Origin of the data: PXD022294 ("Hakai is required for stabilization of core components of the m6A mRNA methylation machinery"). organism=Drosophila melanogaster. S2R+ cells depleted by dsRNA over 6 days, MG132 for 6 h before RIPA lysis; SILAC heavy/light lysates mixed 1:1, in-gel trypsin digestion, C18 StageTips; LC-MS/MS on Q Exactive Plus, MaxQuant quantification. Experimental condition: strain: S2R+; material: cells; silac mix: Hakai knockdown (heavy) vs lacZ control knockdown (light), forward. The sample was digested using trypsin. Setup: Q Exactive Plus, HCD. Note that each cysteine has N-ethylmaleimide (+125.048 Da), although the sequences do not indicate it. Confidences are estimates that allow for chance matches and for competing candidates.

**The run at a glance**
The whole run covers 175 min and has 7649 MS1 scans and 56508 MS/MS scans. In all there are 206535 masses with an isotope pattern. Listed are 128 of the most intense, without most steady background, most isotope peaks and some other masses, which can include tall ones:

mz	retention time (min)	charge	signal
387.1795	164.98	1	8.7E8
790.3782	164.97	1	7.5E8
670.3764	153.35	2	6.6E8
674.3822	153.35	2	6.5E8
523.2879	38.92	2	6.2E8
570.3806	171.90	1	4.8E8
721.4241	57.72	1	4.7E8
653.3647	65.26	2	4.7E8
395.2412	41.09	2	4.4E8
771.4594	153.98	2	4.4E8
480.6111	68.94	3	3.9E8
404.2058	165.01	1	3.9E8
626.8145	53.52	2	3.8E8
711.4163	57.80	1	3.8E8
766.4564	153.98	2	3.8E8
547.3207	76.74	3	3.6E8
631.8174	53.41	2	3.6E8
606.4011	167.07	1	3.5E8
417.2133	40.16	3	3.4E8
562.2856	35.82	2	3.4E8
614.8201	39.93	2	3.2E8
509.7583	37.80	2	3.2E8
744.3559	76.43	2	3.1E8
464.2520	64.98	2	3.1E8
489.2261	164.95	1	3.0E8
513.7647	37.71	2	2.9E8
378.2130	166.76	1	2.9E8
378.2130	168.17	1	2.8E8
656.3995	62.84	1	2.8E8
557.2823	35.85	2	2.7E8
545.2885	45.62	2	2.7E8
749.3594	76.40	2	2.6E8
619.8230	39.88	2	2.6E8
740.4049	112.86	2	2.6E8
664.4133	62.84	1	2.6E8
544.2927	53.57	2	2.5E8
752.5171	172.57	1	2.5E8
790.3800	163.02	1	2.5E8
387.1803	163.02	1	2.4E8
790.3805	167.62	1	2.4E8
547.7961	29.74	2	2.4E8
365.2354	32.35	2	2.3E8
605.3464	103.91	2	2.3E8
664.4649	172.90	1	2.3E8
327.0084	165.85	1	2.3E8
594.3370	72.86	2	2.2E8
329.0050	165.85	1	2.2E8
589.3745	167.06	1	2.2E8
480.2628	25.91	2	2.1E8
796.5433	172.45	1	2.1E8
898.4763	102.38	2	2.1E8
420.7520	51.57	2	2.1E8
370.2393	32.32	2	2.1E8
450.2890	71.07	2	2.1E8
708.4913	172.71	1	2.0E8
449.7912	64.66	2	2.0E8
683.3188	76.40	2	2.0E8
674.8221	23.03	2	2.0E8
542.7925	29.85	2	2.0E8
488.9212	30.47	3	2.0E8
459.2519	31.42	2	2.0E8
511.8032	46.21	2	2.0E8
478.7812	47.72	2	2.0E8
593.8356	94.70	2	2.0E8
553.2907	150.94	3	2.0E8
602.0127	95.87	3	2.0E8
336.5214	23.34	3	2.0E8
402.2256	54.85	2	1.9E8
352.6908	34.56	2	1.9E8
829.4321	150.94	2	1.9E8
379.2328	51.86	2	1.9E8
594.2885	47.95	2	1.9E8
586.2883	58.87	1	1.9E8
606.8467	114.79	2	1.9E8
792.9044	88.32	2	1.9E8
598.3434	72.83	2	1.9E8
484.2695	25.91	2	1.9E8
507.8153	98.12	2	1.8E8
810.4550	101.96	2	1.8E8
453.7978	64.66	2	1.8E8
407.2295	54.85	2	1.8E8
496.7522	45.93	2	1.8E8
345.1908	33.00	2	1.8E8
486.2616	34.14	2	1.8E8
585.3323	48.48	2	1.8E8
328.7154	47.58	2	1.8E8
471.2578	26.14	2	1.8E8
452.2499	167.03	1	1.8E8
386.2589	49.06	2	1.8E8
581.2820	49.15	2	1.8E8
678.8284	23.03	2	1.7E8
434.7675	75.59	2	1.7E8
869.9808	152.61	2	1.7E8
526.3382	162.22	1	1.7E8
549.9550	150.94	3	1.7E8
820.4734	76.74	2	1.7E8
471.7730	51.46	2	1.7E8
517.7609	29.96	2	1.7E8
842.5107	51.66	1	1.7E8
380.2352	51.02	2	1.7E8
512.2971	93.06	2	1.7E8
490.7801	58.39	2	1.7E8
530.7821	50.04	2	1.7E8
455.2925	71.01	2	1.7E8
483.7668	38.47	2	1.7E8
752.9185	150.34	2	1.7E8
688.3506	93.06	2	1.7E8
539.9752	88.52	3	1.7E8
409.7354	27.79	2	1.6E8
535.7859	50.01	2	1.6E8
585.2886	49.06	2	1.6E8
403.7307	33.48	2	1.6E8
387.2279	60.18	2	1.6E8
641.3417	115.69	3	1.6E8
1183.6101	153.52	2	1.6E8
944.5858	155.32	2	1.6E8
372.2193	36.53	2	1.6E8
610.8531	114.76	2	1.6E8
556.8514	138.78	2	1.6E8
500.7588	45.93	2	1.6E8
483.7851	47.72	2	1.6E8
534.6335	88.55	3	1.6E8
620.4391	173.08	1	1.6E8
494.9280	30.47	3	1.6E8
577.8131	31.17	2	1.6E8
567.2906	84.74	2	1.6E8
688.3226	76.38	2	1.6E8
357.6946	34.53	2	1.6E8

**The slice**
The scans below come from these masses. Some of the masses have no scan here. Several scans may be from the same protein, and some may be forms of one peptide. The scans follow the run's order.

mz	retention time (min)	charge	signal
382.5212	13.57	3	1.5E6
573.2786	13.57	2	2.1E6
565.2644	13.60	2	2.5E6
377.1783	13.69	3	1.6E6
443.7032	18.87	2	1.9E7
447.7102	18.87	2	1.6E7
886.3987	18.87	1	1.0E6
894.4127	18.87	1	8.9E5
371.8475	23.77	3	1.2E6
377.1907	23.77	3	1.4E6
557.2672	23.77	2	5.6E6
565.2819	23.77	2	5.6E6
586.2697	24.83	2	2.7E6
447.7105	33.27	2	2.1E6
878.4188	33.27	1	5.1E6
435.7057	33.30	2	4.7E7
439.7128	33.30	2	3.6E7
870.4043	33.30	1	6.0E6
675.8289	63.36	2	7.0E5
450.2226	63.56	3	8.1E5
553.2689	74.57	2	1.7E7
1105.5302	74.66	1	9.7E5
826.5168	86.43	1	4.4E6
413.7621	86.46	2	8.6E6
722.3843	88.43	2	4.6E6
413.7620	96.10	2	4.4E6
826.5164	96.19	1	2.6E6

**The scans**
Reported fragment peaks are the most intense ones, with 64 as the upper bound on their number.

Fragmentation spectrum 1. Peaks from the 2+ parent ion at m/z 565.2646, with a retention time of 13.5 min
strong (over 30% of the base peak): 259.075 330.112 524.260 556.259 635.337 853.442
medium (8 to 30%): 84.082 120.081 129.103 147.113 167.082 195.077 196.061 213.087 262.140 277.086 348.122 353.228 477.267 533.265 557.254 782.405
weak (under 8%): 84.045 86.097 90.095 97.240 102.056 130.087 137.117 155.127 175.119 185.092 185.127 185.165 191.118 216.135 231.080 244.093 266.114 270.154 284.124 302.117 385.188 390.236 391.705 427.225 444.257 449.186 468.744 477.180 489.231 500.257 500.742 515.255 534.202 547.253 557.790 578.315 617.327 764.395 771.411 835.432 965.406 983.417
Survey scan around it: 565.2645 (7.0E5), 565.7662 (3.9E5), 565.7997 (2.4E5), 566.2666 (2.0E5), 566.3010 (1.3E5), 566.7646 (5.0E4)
Top hit: EM[+15.9949]AFGTSKDK
Confidence: confident, 99%
Annotated peaks: E-H2O immonium 84.045, K-NH3 immonium 84.082, a1 102.056, F immonium 120.081, y1-H2O 129.103, y1-NH3 130.087, y1 147.113, b2-CH4SO 213.087, SK internal 216.135, b2-H2O 259.075, y2 262.140, b2 277.086, b3-CH4SO 284.124, b3-H2O 330.112, b3 348.122, y3 390.236, y7++ 391.705, y8++ 427.225, y9-CH4SO++ 468.744, b4-H2O 477.180, y4 477.267, y9++ 500.742, prec-CH4SO++ 533.265, b5-H2O 534.202, prec-H2O++ 556.259, y5 578.315, y6-H2O 617.327, y6 635.337, y7-H2O 764.395, y7 782.405, y8-H2O 835.432, y8 853.442, b9-H2O 965.406, b9 983.417

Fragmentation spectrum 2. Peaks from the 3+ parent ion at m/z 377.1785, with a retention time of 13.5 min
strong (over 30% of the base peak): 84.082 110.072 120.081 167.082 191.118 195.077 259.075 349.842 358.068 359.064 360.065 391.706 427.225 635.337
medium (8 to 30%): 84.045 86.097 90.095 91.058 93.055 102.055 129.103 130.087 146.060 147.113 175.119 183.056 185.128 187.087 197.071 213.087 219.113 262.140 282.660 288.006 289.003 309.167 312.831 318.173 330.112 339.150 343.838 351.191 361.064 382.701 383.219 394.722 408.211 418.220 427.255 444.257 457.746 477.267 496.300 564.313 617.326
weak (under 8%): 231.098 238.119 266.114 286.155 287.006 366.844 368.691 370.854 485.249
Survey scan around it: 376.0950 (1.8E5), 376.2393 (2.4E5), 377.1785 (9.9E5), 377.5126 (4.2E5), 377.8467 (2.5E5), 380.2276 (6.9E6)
Same neutral mass as scan 1, in a different charge state and at about the same time. Shared peaks include that scan's y1, y2, y4, y6, y7++ and y8++.
Top hit: EM[+15.9949]AFGTSKDK
Confidence: confident, 99%
Annotated peaks: E-H2O immonium 84.045, K-NH3 immonium 84.082, a1 102.055, F immonium 120.081, y1-H2O 129.103, y1-NH3 130.087, y1 147.113, b2-CH4SO 213.087, b2-H2O 259.075, y2 262.140, y6-H2O++ 309.167, y6++ 318.173, b3-H2O 330.112, y7-H2O++ 382.701, y7++ 391.706, y8-H2O++ 418.220, y8++ 427.225, y4 477.267, y6-H2O 617.326, y6 635.337

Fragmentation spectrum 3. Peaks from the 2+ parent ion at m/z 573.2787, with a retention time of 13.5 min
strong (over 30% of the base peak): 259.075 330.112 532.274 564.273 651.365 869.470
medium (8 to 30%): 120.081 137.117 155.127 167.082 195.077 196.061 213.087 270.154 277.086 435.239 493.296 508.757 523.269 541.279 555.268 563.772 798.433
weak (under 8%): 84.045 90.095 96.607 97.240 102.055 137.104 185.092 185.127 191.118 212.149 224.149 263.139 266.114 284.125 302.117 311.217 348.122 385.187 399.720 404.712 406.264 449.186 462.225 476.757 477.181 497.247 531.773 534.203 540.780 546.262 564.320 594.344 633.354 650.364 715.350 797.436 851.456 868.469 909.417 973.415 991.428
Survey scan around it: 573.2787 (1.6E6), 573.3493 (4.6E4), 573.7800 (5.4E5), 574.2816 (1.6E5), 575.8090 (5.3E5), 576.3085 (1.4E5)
Against scan 1, this peptide measures about 16.03 Da heavier. The peaks in common include scan 1's b2 and b3. Shifted by that mass: that scan's y3 to 406.264, y4 to 493.296, y5 to 594.344, y6 to 651.365, y7 to 798.433.
Top hit: EM[+15.9949]AFGTSK[+8.0142]DK[+8.0142]
Confidence: confident, 99%
Annotated peaks: E-H2O immonium 84.045, a1 102.055, F immonium 120.081, y1-H2O 137.117, y1 155.127, b2-CH4SO 213.087, SK[+8.0142] internal 224.149, b2-H2O 259.075, y2 270.154, b2 277.086, b3-CH4SO 284.125, b3-H2O 330.112, b3 348.122, y7++ 399.720, y3 406.264, y8++ 435.239, y9-CH4SO++ 476.757, b4-H2O 477.181, y4 493.296, y9++ 508.757, b5-H2O 534.203, prec-CH4SO++ 541.279, prec-H2O++ 564.273, y5 594.344, y6-H2O 633.354, y6 651.365, y7 798.433, y8-H2O 851.456, y8 869.470, b9-H2O 973.415, b9 991.428

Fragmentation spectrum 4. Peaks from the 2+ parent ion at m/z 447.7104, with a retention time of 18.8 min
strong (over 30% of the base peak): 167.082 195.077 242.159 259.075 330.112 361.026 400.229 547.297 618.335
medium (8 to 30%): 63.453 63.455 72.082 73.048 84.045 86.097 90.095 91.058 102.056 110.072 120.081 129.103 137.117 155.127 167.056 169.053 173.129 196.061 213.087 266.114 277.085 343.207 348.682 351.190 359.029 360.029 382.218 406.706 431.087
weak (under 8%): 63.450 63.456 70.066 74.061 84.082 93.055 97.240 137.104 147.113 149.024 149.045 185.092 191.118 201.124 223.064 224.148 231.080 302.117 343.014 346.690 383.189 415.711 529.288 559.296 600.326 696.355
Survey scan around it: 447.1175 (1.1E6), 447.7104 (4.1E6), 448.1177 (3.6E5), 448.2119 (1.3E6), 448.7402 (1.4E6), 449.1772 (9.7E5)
Against scan 3, the neutral mass is about 251.14 Da lighter. The peaks in common include scan 3's b2 and y1. Shifted by that mass: that scan's y4 to 242.159 (y2 here), y5 to 343.207 (y3 here), y6 to 400.229 (y4 here), y7 to 547.297 (y5 here), y8 to 618.335 (y6 here).
Top hit: EM[+15.9949]AFGTSK[+8.0142]
Confidence: confident, 99%
Annotated peaks: T immonium 74.061, E-H2O immonium 84.045, a1 102.056, F immonium 120.081, y1-H2O 137.117, y1 155.127, b2-CH4SO 213.087, y2-H2O 224.148, y2 242.159, b2-H2O 259.075, b2 277.085, b3-H2O 330.112, y3 343.207, y7-CH4SO++ 351.190, y4-H2O 382.218, y7++ 383.189, y4 400.229, prec-CH4SO++ 415.711, y5-H2O 529.288, y5 547.297, y6-H2O 600.326, y6 618.335

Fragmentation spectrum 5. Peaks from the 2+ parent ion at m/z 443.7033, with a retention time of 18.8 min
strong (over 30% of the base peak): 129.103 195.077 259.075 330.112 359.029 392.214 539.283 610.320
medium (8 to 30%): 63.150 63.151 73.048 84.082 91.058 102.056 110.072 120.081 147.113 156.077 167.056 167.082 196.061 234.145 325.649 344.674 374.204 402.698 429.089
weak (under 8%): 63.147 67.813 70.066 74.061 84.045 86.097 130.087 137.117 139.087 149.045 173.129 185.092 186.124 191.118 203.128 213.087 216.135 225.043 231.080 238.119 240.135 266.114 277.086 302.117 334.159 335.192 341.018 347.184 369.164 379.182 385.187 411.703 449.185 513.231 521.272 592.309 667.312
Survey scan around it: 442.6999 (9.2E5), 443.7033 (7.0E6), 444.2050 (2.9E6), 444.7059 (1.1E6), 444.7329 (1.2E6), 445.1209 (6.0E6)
Against scan 4, the neutral mass is about 8.01 Da lighter. The peaks in common include scan 4's b2. Shifted by that mass: that scan's y1 to 147.113, y2 to 234.145, y3 to 335.192, y4 to 392.214, y5 to 539.283.
Top hit: EM[+15.9949]AFGTSK
Confidence: confident, 99%
Annotated peaks: T immonium 74.061, E-H2O immonium 84.045, K-NH3 immonium 84.082, a1 102.056, F immonium 120.081, y1-H2O 129.103, y1-NH3 130.087, y1 147.113, b2-CH4SO 213.087, y2-H2O 216.135, y2 234.145, b2-H2O 259.075, b2 277.086, b3-H2O 330.112, y3 335.192, y7-CH4SO++ 347.184, y4-H2O 374.204, y7++ 379.182, y4 392.214, prec-CH4SO++ 411.703, y5-H2O 521.272, y5 539.283, y6-H2O 592.309, y6 610.320

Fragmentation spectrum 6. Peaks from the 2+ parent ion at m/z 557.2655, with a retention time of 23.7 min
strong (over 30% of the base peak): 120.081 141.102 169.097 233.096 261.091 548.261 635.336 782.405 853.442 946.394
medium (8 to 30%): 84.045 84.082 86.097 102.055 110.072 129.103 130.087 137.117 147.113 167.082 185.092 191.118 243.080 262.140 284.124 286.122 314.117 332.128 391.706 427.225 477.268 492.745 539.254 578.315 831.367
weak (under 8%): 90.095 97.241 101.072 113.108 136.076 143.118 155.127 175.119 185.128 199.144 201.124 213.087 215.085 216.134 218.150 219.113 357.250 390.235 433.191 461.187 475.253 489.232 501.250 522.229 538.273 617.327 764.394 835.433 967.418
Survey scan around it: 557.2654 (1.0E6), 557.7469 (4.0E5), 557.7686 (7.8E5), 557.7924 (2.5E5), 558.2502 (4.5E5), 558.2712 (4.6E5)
Against scan 2, this peptide measures about 16.00 Da lighter. Shared peaks include that scan's y1, y2, y4, y6, y7++ and y8++.
Top hit: EMAFGTSKDK
Confidence: confident, 99%
Annotated peaks: E-H2O immonium 84.045, K-NH3 immonium 84.082, a1 102.055, F immonium 120.081, y1-H2O 129.103, y1-NH3 130.087, y1 147.113, AF-CO internal 191.118, SK internal 216.134, AF internal 219.113, a2 233.096, b2-H2O 243.080, b2 261.091, y2 262.140, b3-H2O 314.117, b3 332.128, y3 390.235, y7++ 391.706, y8++ 427.225, b4-H2O 461.187, y4 477.268, y9++ 492.745, prec-H2O++ 548.261, y5 578.315, y6-H2O 617.327, y6 635.336, y7-H2O 764.394, y7 782.405, y8-H2O 835.433, y8 853.442, b9 967.418

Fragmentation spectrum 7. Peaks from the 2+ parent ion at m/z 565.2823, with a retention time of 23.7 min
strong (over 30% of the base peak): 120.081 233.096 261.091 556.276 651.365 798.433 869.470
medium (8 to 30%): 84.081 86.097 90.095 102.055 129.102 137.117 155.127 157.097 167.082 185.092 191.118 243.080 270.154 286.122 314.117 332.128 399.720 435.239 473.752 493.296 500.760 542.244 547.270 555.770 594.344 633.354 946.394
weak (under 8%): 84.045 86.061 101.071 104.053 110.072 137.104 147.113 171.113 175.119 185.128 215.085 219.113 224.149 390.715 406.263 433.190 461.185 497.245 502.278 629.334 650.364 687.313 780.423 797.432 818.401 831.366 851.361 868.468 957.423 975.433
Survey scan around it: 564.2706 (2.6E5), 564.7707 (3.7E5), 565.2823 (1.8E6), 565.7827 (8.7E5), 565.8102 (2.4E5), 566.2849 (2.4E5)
Compared with scan 3, the neutral mass is about 15.99 Da lighter. Shared peaks include that scan's y3, y4, y5, y6, y7, y7++, y8 and y8++. Moved by the same mass, divided by the ion's charge: scan 3's b2 to 261.091, b3 to 332.128, b9 to 975.433, y9++ to 500.760.
Top hit: EMAFGTSK[+8.0142]DK[+8.0142]
Confidence: confident, 99%
Annotated peaks: E-H2O immonium 84.045, a1 102.055, M immonium 104.053, F immonium 120.081, y1-H2O 137.117, y1 155.127, AF-CO internal 191.118, AF internal 219.113, SK[+8.0142] internal 224.149, a2 233.096, b2-H2O 243.080, b2 261.091, y2 270.154, b3-H2O 314.117, b3 332.128, y7-H2O++ 390.715, y7++ 399.720, y3 406.263, y8++ 435.239, b4-H2O 461.185, y4 493.296, y9++ 500.760, prec-H2O++ 556.276, y5 594.344, y6-H2O 633.354, y6 651.365, y7-H2O 780.423, y7 798.433, y8 869.470, b9-H2O 957.423, b9 975.433

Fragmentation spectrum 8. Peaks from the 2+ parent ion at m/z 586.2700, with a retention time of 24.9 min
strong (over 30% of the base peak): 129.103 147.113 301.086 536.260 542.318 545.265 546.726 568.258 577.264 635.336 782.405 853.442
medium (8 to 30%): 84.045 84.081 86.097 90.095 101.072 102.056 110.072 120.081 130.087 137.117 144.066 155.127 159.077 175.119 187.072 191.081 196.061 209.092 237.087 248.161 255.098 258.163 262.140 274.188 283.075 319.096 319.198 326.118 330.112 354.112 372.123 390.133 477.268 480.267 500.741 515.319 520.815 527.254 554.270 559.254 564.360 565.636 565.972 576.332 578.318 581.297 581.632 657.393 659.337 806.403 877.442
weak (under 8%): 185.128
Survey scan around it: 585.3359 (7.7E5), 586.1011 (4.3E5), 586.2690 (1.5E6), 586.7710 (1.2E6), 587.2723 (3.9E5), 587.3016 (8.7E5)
Against scan 1, the neutral mass is about 42.01 Da heavier. Recurring here: that scan's y1, y2, y4, y5, y6, y7, y8 and y9++. Shifted by that mass: that scan's b2 to 319.096, b3 to 390.133.
Top hit: [+42.0106]-EM[+15.9949]AFGTSKDK
Confidence: leaning, 80%
Annotated peaks: E-H2O immonium 84.045, K-NH3 immonium 84.081, E immonium 102.056, F immonium 120.081, y1-H2O 129.103, y1-NH3 130.087, a1 144.066, y1 147.113, b2-CH4SO 255.098, y2 262.140, b2-H2O 301.086, b2 319.096, b3-H2O 372.123, b3 390.133, y4 477.268, y9++ 500.741, prec-CH4SO++ 554.270, prec-H2O++ 577.264, y5 578.318, y6 635.336, y7 782.405, y8 853.442

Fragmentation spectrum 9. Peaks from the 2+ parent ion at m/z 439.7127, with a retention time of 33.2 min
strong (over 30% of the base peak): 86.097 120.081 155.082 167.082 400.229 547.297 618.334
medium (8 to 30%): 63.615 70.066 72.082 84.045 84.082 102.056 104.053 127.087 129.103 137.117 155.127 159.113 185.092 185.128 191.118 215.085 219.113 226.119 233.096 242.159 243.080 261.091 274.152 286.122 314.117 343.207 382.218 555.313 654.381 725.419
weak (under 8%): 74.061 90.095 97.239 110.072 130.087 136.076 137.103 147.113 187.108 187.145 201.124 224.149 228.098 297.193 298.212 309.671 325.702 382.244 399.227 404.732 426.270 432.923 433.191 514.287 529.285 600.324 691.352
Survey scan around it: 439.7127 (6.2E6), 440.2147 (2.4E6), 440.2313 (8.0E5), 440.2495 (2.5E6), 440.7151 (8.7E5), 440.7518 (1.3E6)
Relative to scan 4, this peptide measures about 16.00 Da lighter. Recurring here: scan 4's y1, y2, y3, y4, y5 and y6. Moved by the same mass: scan 4's b2 to 261.091.
Top hit: EMAFGTSK[+8.0142]
Confidence: confident, 99%
Annotated peaks: T immonium 74.061, E-H2O immonium 84.045, a1 102.056, M immonium 104.053, F immonium 120.081, y1-H2O 137.117, y1 155.127, AF-CO internal 191.118, AF internal 219.113, y2-H2O 224.149, a2 233.096, y2 242.159, b2-H2O 243.080, b2 261.091, y5++ 274.152, y6++ 309.671, b3-H2O 314.117, y3 343.207, y4-H2O 382.218, y4 400.229, y5-H2O 529.285, y5 547.297, y6-H2O 600.324, y6 618.334

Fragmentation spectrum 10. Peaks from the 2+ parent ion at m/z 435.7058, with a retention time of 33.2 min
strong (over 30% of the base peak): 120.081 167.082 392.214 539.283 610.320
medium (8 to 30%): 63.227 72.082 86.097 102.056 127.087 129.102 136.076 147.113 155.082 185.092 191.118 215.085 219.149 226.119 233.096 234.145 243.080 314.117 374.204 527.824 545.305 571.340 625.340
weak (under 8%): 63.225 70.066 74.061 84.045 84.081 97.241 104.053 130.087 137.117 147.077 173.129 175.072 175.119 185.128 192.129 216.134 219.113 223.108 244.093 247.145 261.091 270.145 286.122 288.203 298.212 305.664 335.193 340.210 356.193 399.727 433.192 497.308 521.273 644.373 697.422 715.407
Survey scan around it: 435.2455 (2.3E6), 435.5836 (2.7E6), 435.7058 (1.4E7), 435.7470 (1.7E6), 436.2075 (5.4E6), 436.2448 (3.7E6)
Against scan 9, the neutral mass is about 8.01 Da lighter. Recurring here: scan 9's b2. Moved by the same mass: that scan's y1 to 147.113, y2 to 234.145, y3 to 335.193, y4 to 392.214, y5 to 539.283.
Top hit: EMAFGTSK
Confidence: confident, 99%
Annotated peaks: T immonium 74.061, E-H2O immonium 84.045, K-NH3 immonium 84.081, a1 102.056, M immonium 104.053, F immonium 120.081, y1-H2O 129.102, y1-NH3 130.087, y1 147.113, AF-CO internal 191.118, y2-H2O 216.134, AF internal 219.113, a2 233.096, y2 234.145, b2-H2O 243.080, b2 261.091, y5++ 270.145, y6++ 305.664, b3-H2O 314.117, y3 335.193, y4-H2O 374.204, y4 392.214, y5-H2O 521.273, y5 539.283, y6 610.320

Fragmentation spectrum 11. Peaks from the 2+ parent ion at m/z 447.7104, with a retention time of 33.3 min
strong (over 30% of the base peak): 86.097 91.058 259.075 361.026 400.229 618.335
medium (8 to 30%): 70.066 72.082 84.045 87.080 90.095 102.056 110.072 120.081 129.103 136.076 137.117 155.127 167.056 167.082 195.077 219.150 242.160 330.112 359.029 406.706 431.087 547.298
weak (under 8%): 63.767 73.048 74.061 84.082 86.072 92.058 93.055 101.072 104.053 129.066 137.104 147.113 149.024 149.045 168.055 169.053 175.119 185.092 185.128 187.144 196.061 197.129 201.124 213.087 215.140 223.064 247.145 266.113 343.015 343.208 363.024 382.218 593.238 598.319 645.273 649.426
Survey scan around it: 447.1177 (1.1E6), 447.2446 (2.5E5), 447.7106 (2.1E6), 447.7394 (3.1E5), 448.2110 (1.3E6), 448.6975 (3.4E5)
Same precursor as scan 4, but 15 min later. The peaks in common include that scan's y1, y2, y3, y4, y5 and y6.
Top hit: EM[+15.9949]AFGTSK[+8.0142]
Confidence: confident, 99%
Annotated peaks: T immonium 74.061, E-H2O immonium 84.045, a1 102.056, M immonium 104.053, F immonium 120.081, y1-H2O 137.117, y1 155.127, b2-CH4SO 213.087, y2 242.160, b2-H2O 259.075, b3-H2O 330.112, y3 343.208, y4-H2O 382.218, y4 400.229, y5 547.298, y6 618.335

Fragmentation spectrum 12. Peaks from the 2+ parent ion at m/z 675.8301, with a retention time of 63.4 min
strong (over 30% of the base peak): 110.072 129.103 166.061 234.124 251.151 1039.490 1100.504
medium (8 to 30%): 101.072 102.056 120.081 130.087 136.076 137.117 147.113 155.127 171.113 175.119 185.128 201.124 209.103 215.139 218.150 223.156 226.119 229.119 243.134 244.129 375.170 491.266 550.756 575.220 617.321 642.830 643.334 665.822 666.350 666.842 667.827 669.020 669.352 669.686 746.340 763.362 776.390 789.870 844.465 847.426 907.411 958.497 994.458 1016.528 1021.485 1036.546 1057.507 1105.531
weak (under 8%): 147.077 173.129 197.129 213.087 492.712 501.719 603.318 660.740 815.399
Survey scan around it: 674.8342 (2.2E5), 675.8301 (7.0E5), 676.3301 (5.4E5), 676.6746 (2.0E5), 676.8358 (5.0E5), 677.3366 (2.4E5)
Top hit: DKM[+15.9949]LVIEECK at M+2
Confidence: leaning, 80%
Annotated peaks: E immonium 102.056, y1-H2O 129.103, y1-NH3 130.087, y1 147.113, b2-H2O 226.119, b2 244.129, y2 375.170, b5 603.318, y9++ 617.321, prec-CH4SO++ 642.830, prec-CH4SO++ M+1 643.334, prec-H2O++ 665.822, y5 746.340, y7 958.497, y8 1105.531

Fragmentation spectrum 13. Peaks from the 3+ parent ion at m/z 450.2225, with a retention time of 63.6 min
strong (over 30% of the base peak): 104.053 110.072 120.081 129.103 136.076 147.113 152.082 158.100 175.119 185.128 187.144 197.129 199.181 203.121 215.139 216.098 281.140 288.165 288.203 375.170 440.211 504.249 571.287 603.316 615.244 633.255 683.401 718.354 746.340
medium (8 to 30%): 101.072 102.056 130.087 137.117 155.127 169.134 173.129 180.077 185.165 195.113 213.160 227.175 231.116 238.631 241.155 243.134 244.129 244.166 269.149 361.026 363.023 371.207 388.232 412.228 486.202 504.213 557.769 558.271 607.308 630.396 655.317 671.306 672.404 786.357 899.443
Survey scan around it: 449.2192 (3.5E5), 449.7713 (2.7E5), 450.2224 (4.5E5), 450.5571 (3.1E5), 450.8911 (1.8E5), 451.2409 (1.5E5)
Top hit: DKM[+15.9949]LVIEECK
Confidence: confident, 99%
Annotated peaks: E immonium 102.056, M immonium 104.053, y1-H2O 129.103, y1-NH3 130.087, y1 147.113, b2 244.129, y2 375.170, y3-H2O 486.202, y3 504.213, b4 504.249, b5 603.316, y4-H2O 615.244, y4 633.255, y5 746.340

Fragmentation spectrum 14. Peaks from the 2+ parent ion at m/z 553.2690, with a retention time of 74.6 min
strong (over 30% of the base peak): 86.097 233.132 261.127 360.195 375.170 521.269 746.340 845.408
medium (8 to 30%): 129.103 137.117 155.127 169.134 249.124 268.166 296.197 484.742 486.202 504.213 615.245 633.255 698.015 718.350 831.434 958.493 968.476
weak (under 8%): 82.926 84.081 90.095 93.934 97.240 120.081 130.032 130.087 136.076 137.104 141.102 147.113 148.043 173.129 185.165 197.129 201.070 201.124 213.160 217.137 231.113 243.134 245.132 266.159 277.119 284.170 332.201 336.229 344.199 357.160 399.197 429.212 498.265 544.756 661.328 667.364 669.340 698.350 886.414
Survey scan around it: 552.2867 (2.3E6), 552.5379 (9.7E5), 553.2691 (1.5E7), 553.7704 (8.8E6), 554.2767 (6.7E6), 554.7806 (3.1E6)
Relative to scan 13, the neutral mass is about 243.12 Da lighter. Recurring here: that scan's y1, y2, y3, y4 and y5. Moved by the same mass: scan 13's b4 to 261.127 (b2 here), b5 to 360.195 (b3 here).
Top hit: M[+15.9949]LVIEECK
Confidence: confident, 99%
Annotated peaks: K-NH3 immonium 84.081, L/I immonium 86.097, y1-H2O 129.103, y1-NH3 130.087, y1 147.113, LV-CO internal 185.165, b2-CH4SO 197.129, LV internal 213.160, a2 233.132, IE internal 243.134, b2 261.127, b3-CH4SO 296.197, a3 332.201, y2-H2O 357.160, b3 360.195, y2 375.170, y3-H2O 486.202, y3 504.213, prec-CH4SO++ 521.269, prec-NH3++ 544.756, y4-H2O 615.245, y4 633.255, b6-CH4SO 667.364, y5 746.340, y6 845.408, y7 958.493

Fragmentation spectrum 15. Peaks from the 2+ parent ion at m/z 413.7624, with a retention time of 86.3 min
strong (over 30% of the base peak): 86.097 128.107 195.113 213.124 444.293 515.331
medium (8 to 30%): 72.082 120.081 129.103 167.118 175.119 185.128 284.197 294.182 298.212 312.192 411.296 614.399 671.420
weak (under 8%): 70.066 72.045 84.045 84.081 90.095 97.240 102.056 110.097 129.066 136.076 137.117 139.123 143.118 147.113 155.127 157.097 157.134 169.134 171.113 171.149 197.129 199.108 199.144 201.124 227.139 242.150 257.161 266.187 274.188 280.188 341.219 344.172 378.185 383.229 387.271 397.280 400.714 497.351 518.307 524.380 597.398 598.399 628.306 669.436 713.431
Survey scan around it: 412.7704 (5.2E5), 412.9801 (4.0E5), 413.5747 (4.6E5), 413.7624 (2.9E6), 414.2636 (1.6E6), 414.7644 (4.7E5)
Top hit: [+42.0106]-LGVAGLVR
Confidence: fairly confident, 85%
Annotated peaks: V immonium 72.082, L/I immonium 86.097, a1 128.107, AG internal 129.066, GV-CO internal 129.103, VA-CO internal 143.118, GV internal 157.097, VA internal 171.113, y1 175.119, a2 185.128, b2-H2O 195.113, b2 213.124, AGL internal 242.150, y2-NH3 257.161, y2 274.188, a3 284.197, b3-H2O 294.182, b3 312.192, VAGL internal 341.219, b4 383.229, y3 387.271, y4 444.293, y5 515.331, y6 614.399, y7 671.420

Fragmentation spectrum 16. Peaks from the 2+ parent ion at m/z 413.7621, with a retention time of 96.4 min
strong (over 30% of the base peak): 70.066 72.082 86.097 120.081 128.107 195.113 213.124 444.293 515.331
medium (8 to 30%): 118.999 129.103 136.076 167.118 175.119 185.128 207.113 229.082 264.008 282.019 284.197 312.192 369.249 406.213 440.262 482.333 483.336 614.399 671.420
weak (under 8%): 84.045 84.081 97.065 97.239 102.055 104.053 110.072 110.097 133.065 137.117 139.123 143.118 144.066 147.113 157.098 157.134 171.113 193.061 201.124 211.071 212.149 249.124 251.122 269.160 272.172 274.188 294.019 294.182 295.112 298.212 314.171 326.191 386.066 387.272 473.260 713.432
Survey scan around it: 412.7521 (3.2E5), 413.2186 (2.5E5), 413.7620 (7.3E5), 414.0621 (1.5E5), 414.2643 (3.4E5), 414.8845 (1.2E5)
The same precursor as scan 15, but 10 min later. Recurring here: that scan's b3, y1, y2, y3, y4, y5, y6 and y7.
Top hit: [+42.0106]-LGVAGLVR
Confidence: fairly confident, 85%
Annotated peaks: V immonium 72.082, L/I immonium 86.097, a1 128.107, GV-CO internal 129.103, VA-CO internal 143.118, GV internal 157.098, VA internal 171.113, y1 175.119, a2 185.128, b2-H2O 195.113, b2 213.124, y2 274.188, a3 284.197, b3-H2O 294.182, b3 312.192, y3 387.272, y4 444.293, y5 515.331, y6 614.399, y7 671.420

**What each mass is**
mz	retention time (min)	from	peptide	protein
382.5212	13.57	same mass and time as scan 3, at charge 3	EM[+15.9949]AFGTSK[+8.0142]DK[+8.0142]	CCT5
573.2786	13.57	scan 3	EM[+15.9949]AFGTSK[+8.0142]DK[+8.0142]	CCT5
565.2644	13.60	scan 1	EM[+15.9949]AFGTSKDK	CCT5
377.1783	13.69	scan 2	EM[+15.9949]AFGTSKDK	CCT5
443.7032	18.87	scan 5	EM[+15.9949]AFGTSK	CCT5
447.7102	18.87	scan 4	EM[+15.9949]AFGTSK[+8.0142]	CCT5
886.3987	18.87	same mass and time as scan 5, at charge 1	EM[+15.9949]AFGTSK	CCT5
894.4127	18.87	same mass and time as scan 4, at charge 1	EM[+15.9949]AFGTSK[+8.0142]	CCT5
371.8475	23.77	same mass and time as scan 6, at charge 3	EMAFGTSKDK	CCT5
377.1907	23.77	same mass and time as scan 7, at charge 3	EMAFGTSK[+8.0142]DK[+8.0142]	CCT5
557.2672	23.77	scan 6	EMAFGTSKDK	CCT5
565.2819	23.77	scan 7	EMAFGTSK[+8.0142]DK[+8.0142]	CCT5
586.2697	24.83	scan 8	[+42.0106]-EM[+15.9949]AFGTSKDK (uncertain)	CCT5, if the peptide is right
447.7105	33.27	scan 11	EM[+15.9949]AFGTSK[+8.0142]	CCT5
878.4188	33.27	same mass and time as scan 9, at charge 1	EMAFGTSK[+8.0142]	CCT5
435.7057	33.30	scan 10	EMAFGTSK	CCT5
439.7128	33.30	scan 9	EMAFGTSK[+8.0142]	CCT5
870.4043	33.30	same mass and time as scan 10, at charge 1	EMAFGTSK	CCT5
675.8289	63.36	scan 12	DKM[+15.9949]LVIEECK at M+2 (uncertain)	CCT5, if the peptide is right
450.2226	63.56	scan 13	DKM[+15.9949]LVIEECK	CCT5
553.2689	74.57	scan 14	M[+15.9949]LVIEECK	CCT5
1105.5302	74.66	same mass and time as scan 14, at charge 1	M[+15.9949]LVIEECK	CCT5
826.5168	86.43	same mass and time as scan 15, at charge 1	[+42.0106]-LGVAGLVR	CCT5
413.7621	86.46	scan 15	[+42.0106]-LGVAGLVR	CCT5
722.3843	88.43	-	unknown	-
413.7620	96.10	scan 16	[+42.0106]-LGVAGLVR	CCT5
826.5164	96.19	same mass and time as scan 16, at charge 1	[+42.0106]-LGVAGLVR	CCT5

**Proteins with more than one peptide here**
- Scans 1, 2, 3, 4, 5, 6, 7, 9, 10, 11, 13, 14, 15 and 16: 5 peptides of T-complex protein 1 subunit epsilon (CCT5, Q7KKI0). These scans cover residues 354-379 of its 542 residues. Scans 8 and 12 may belong here too.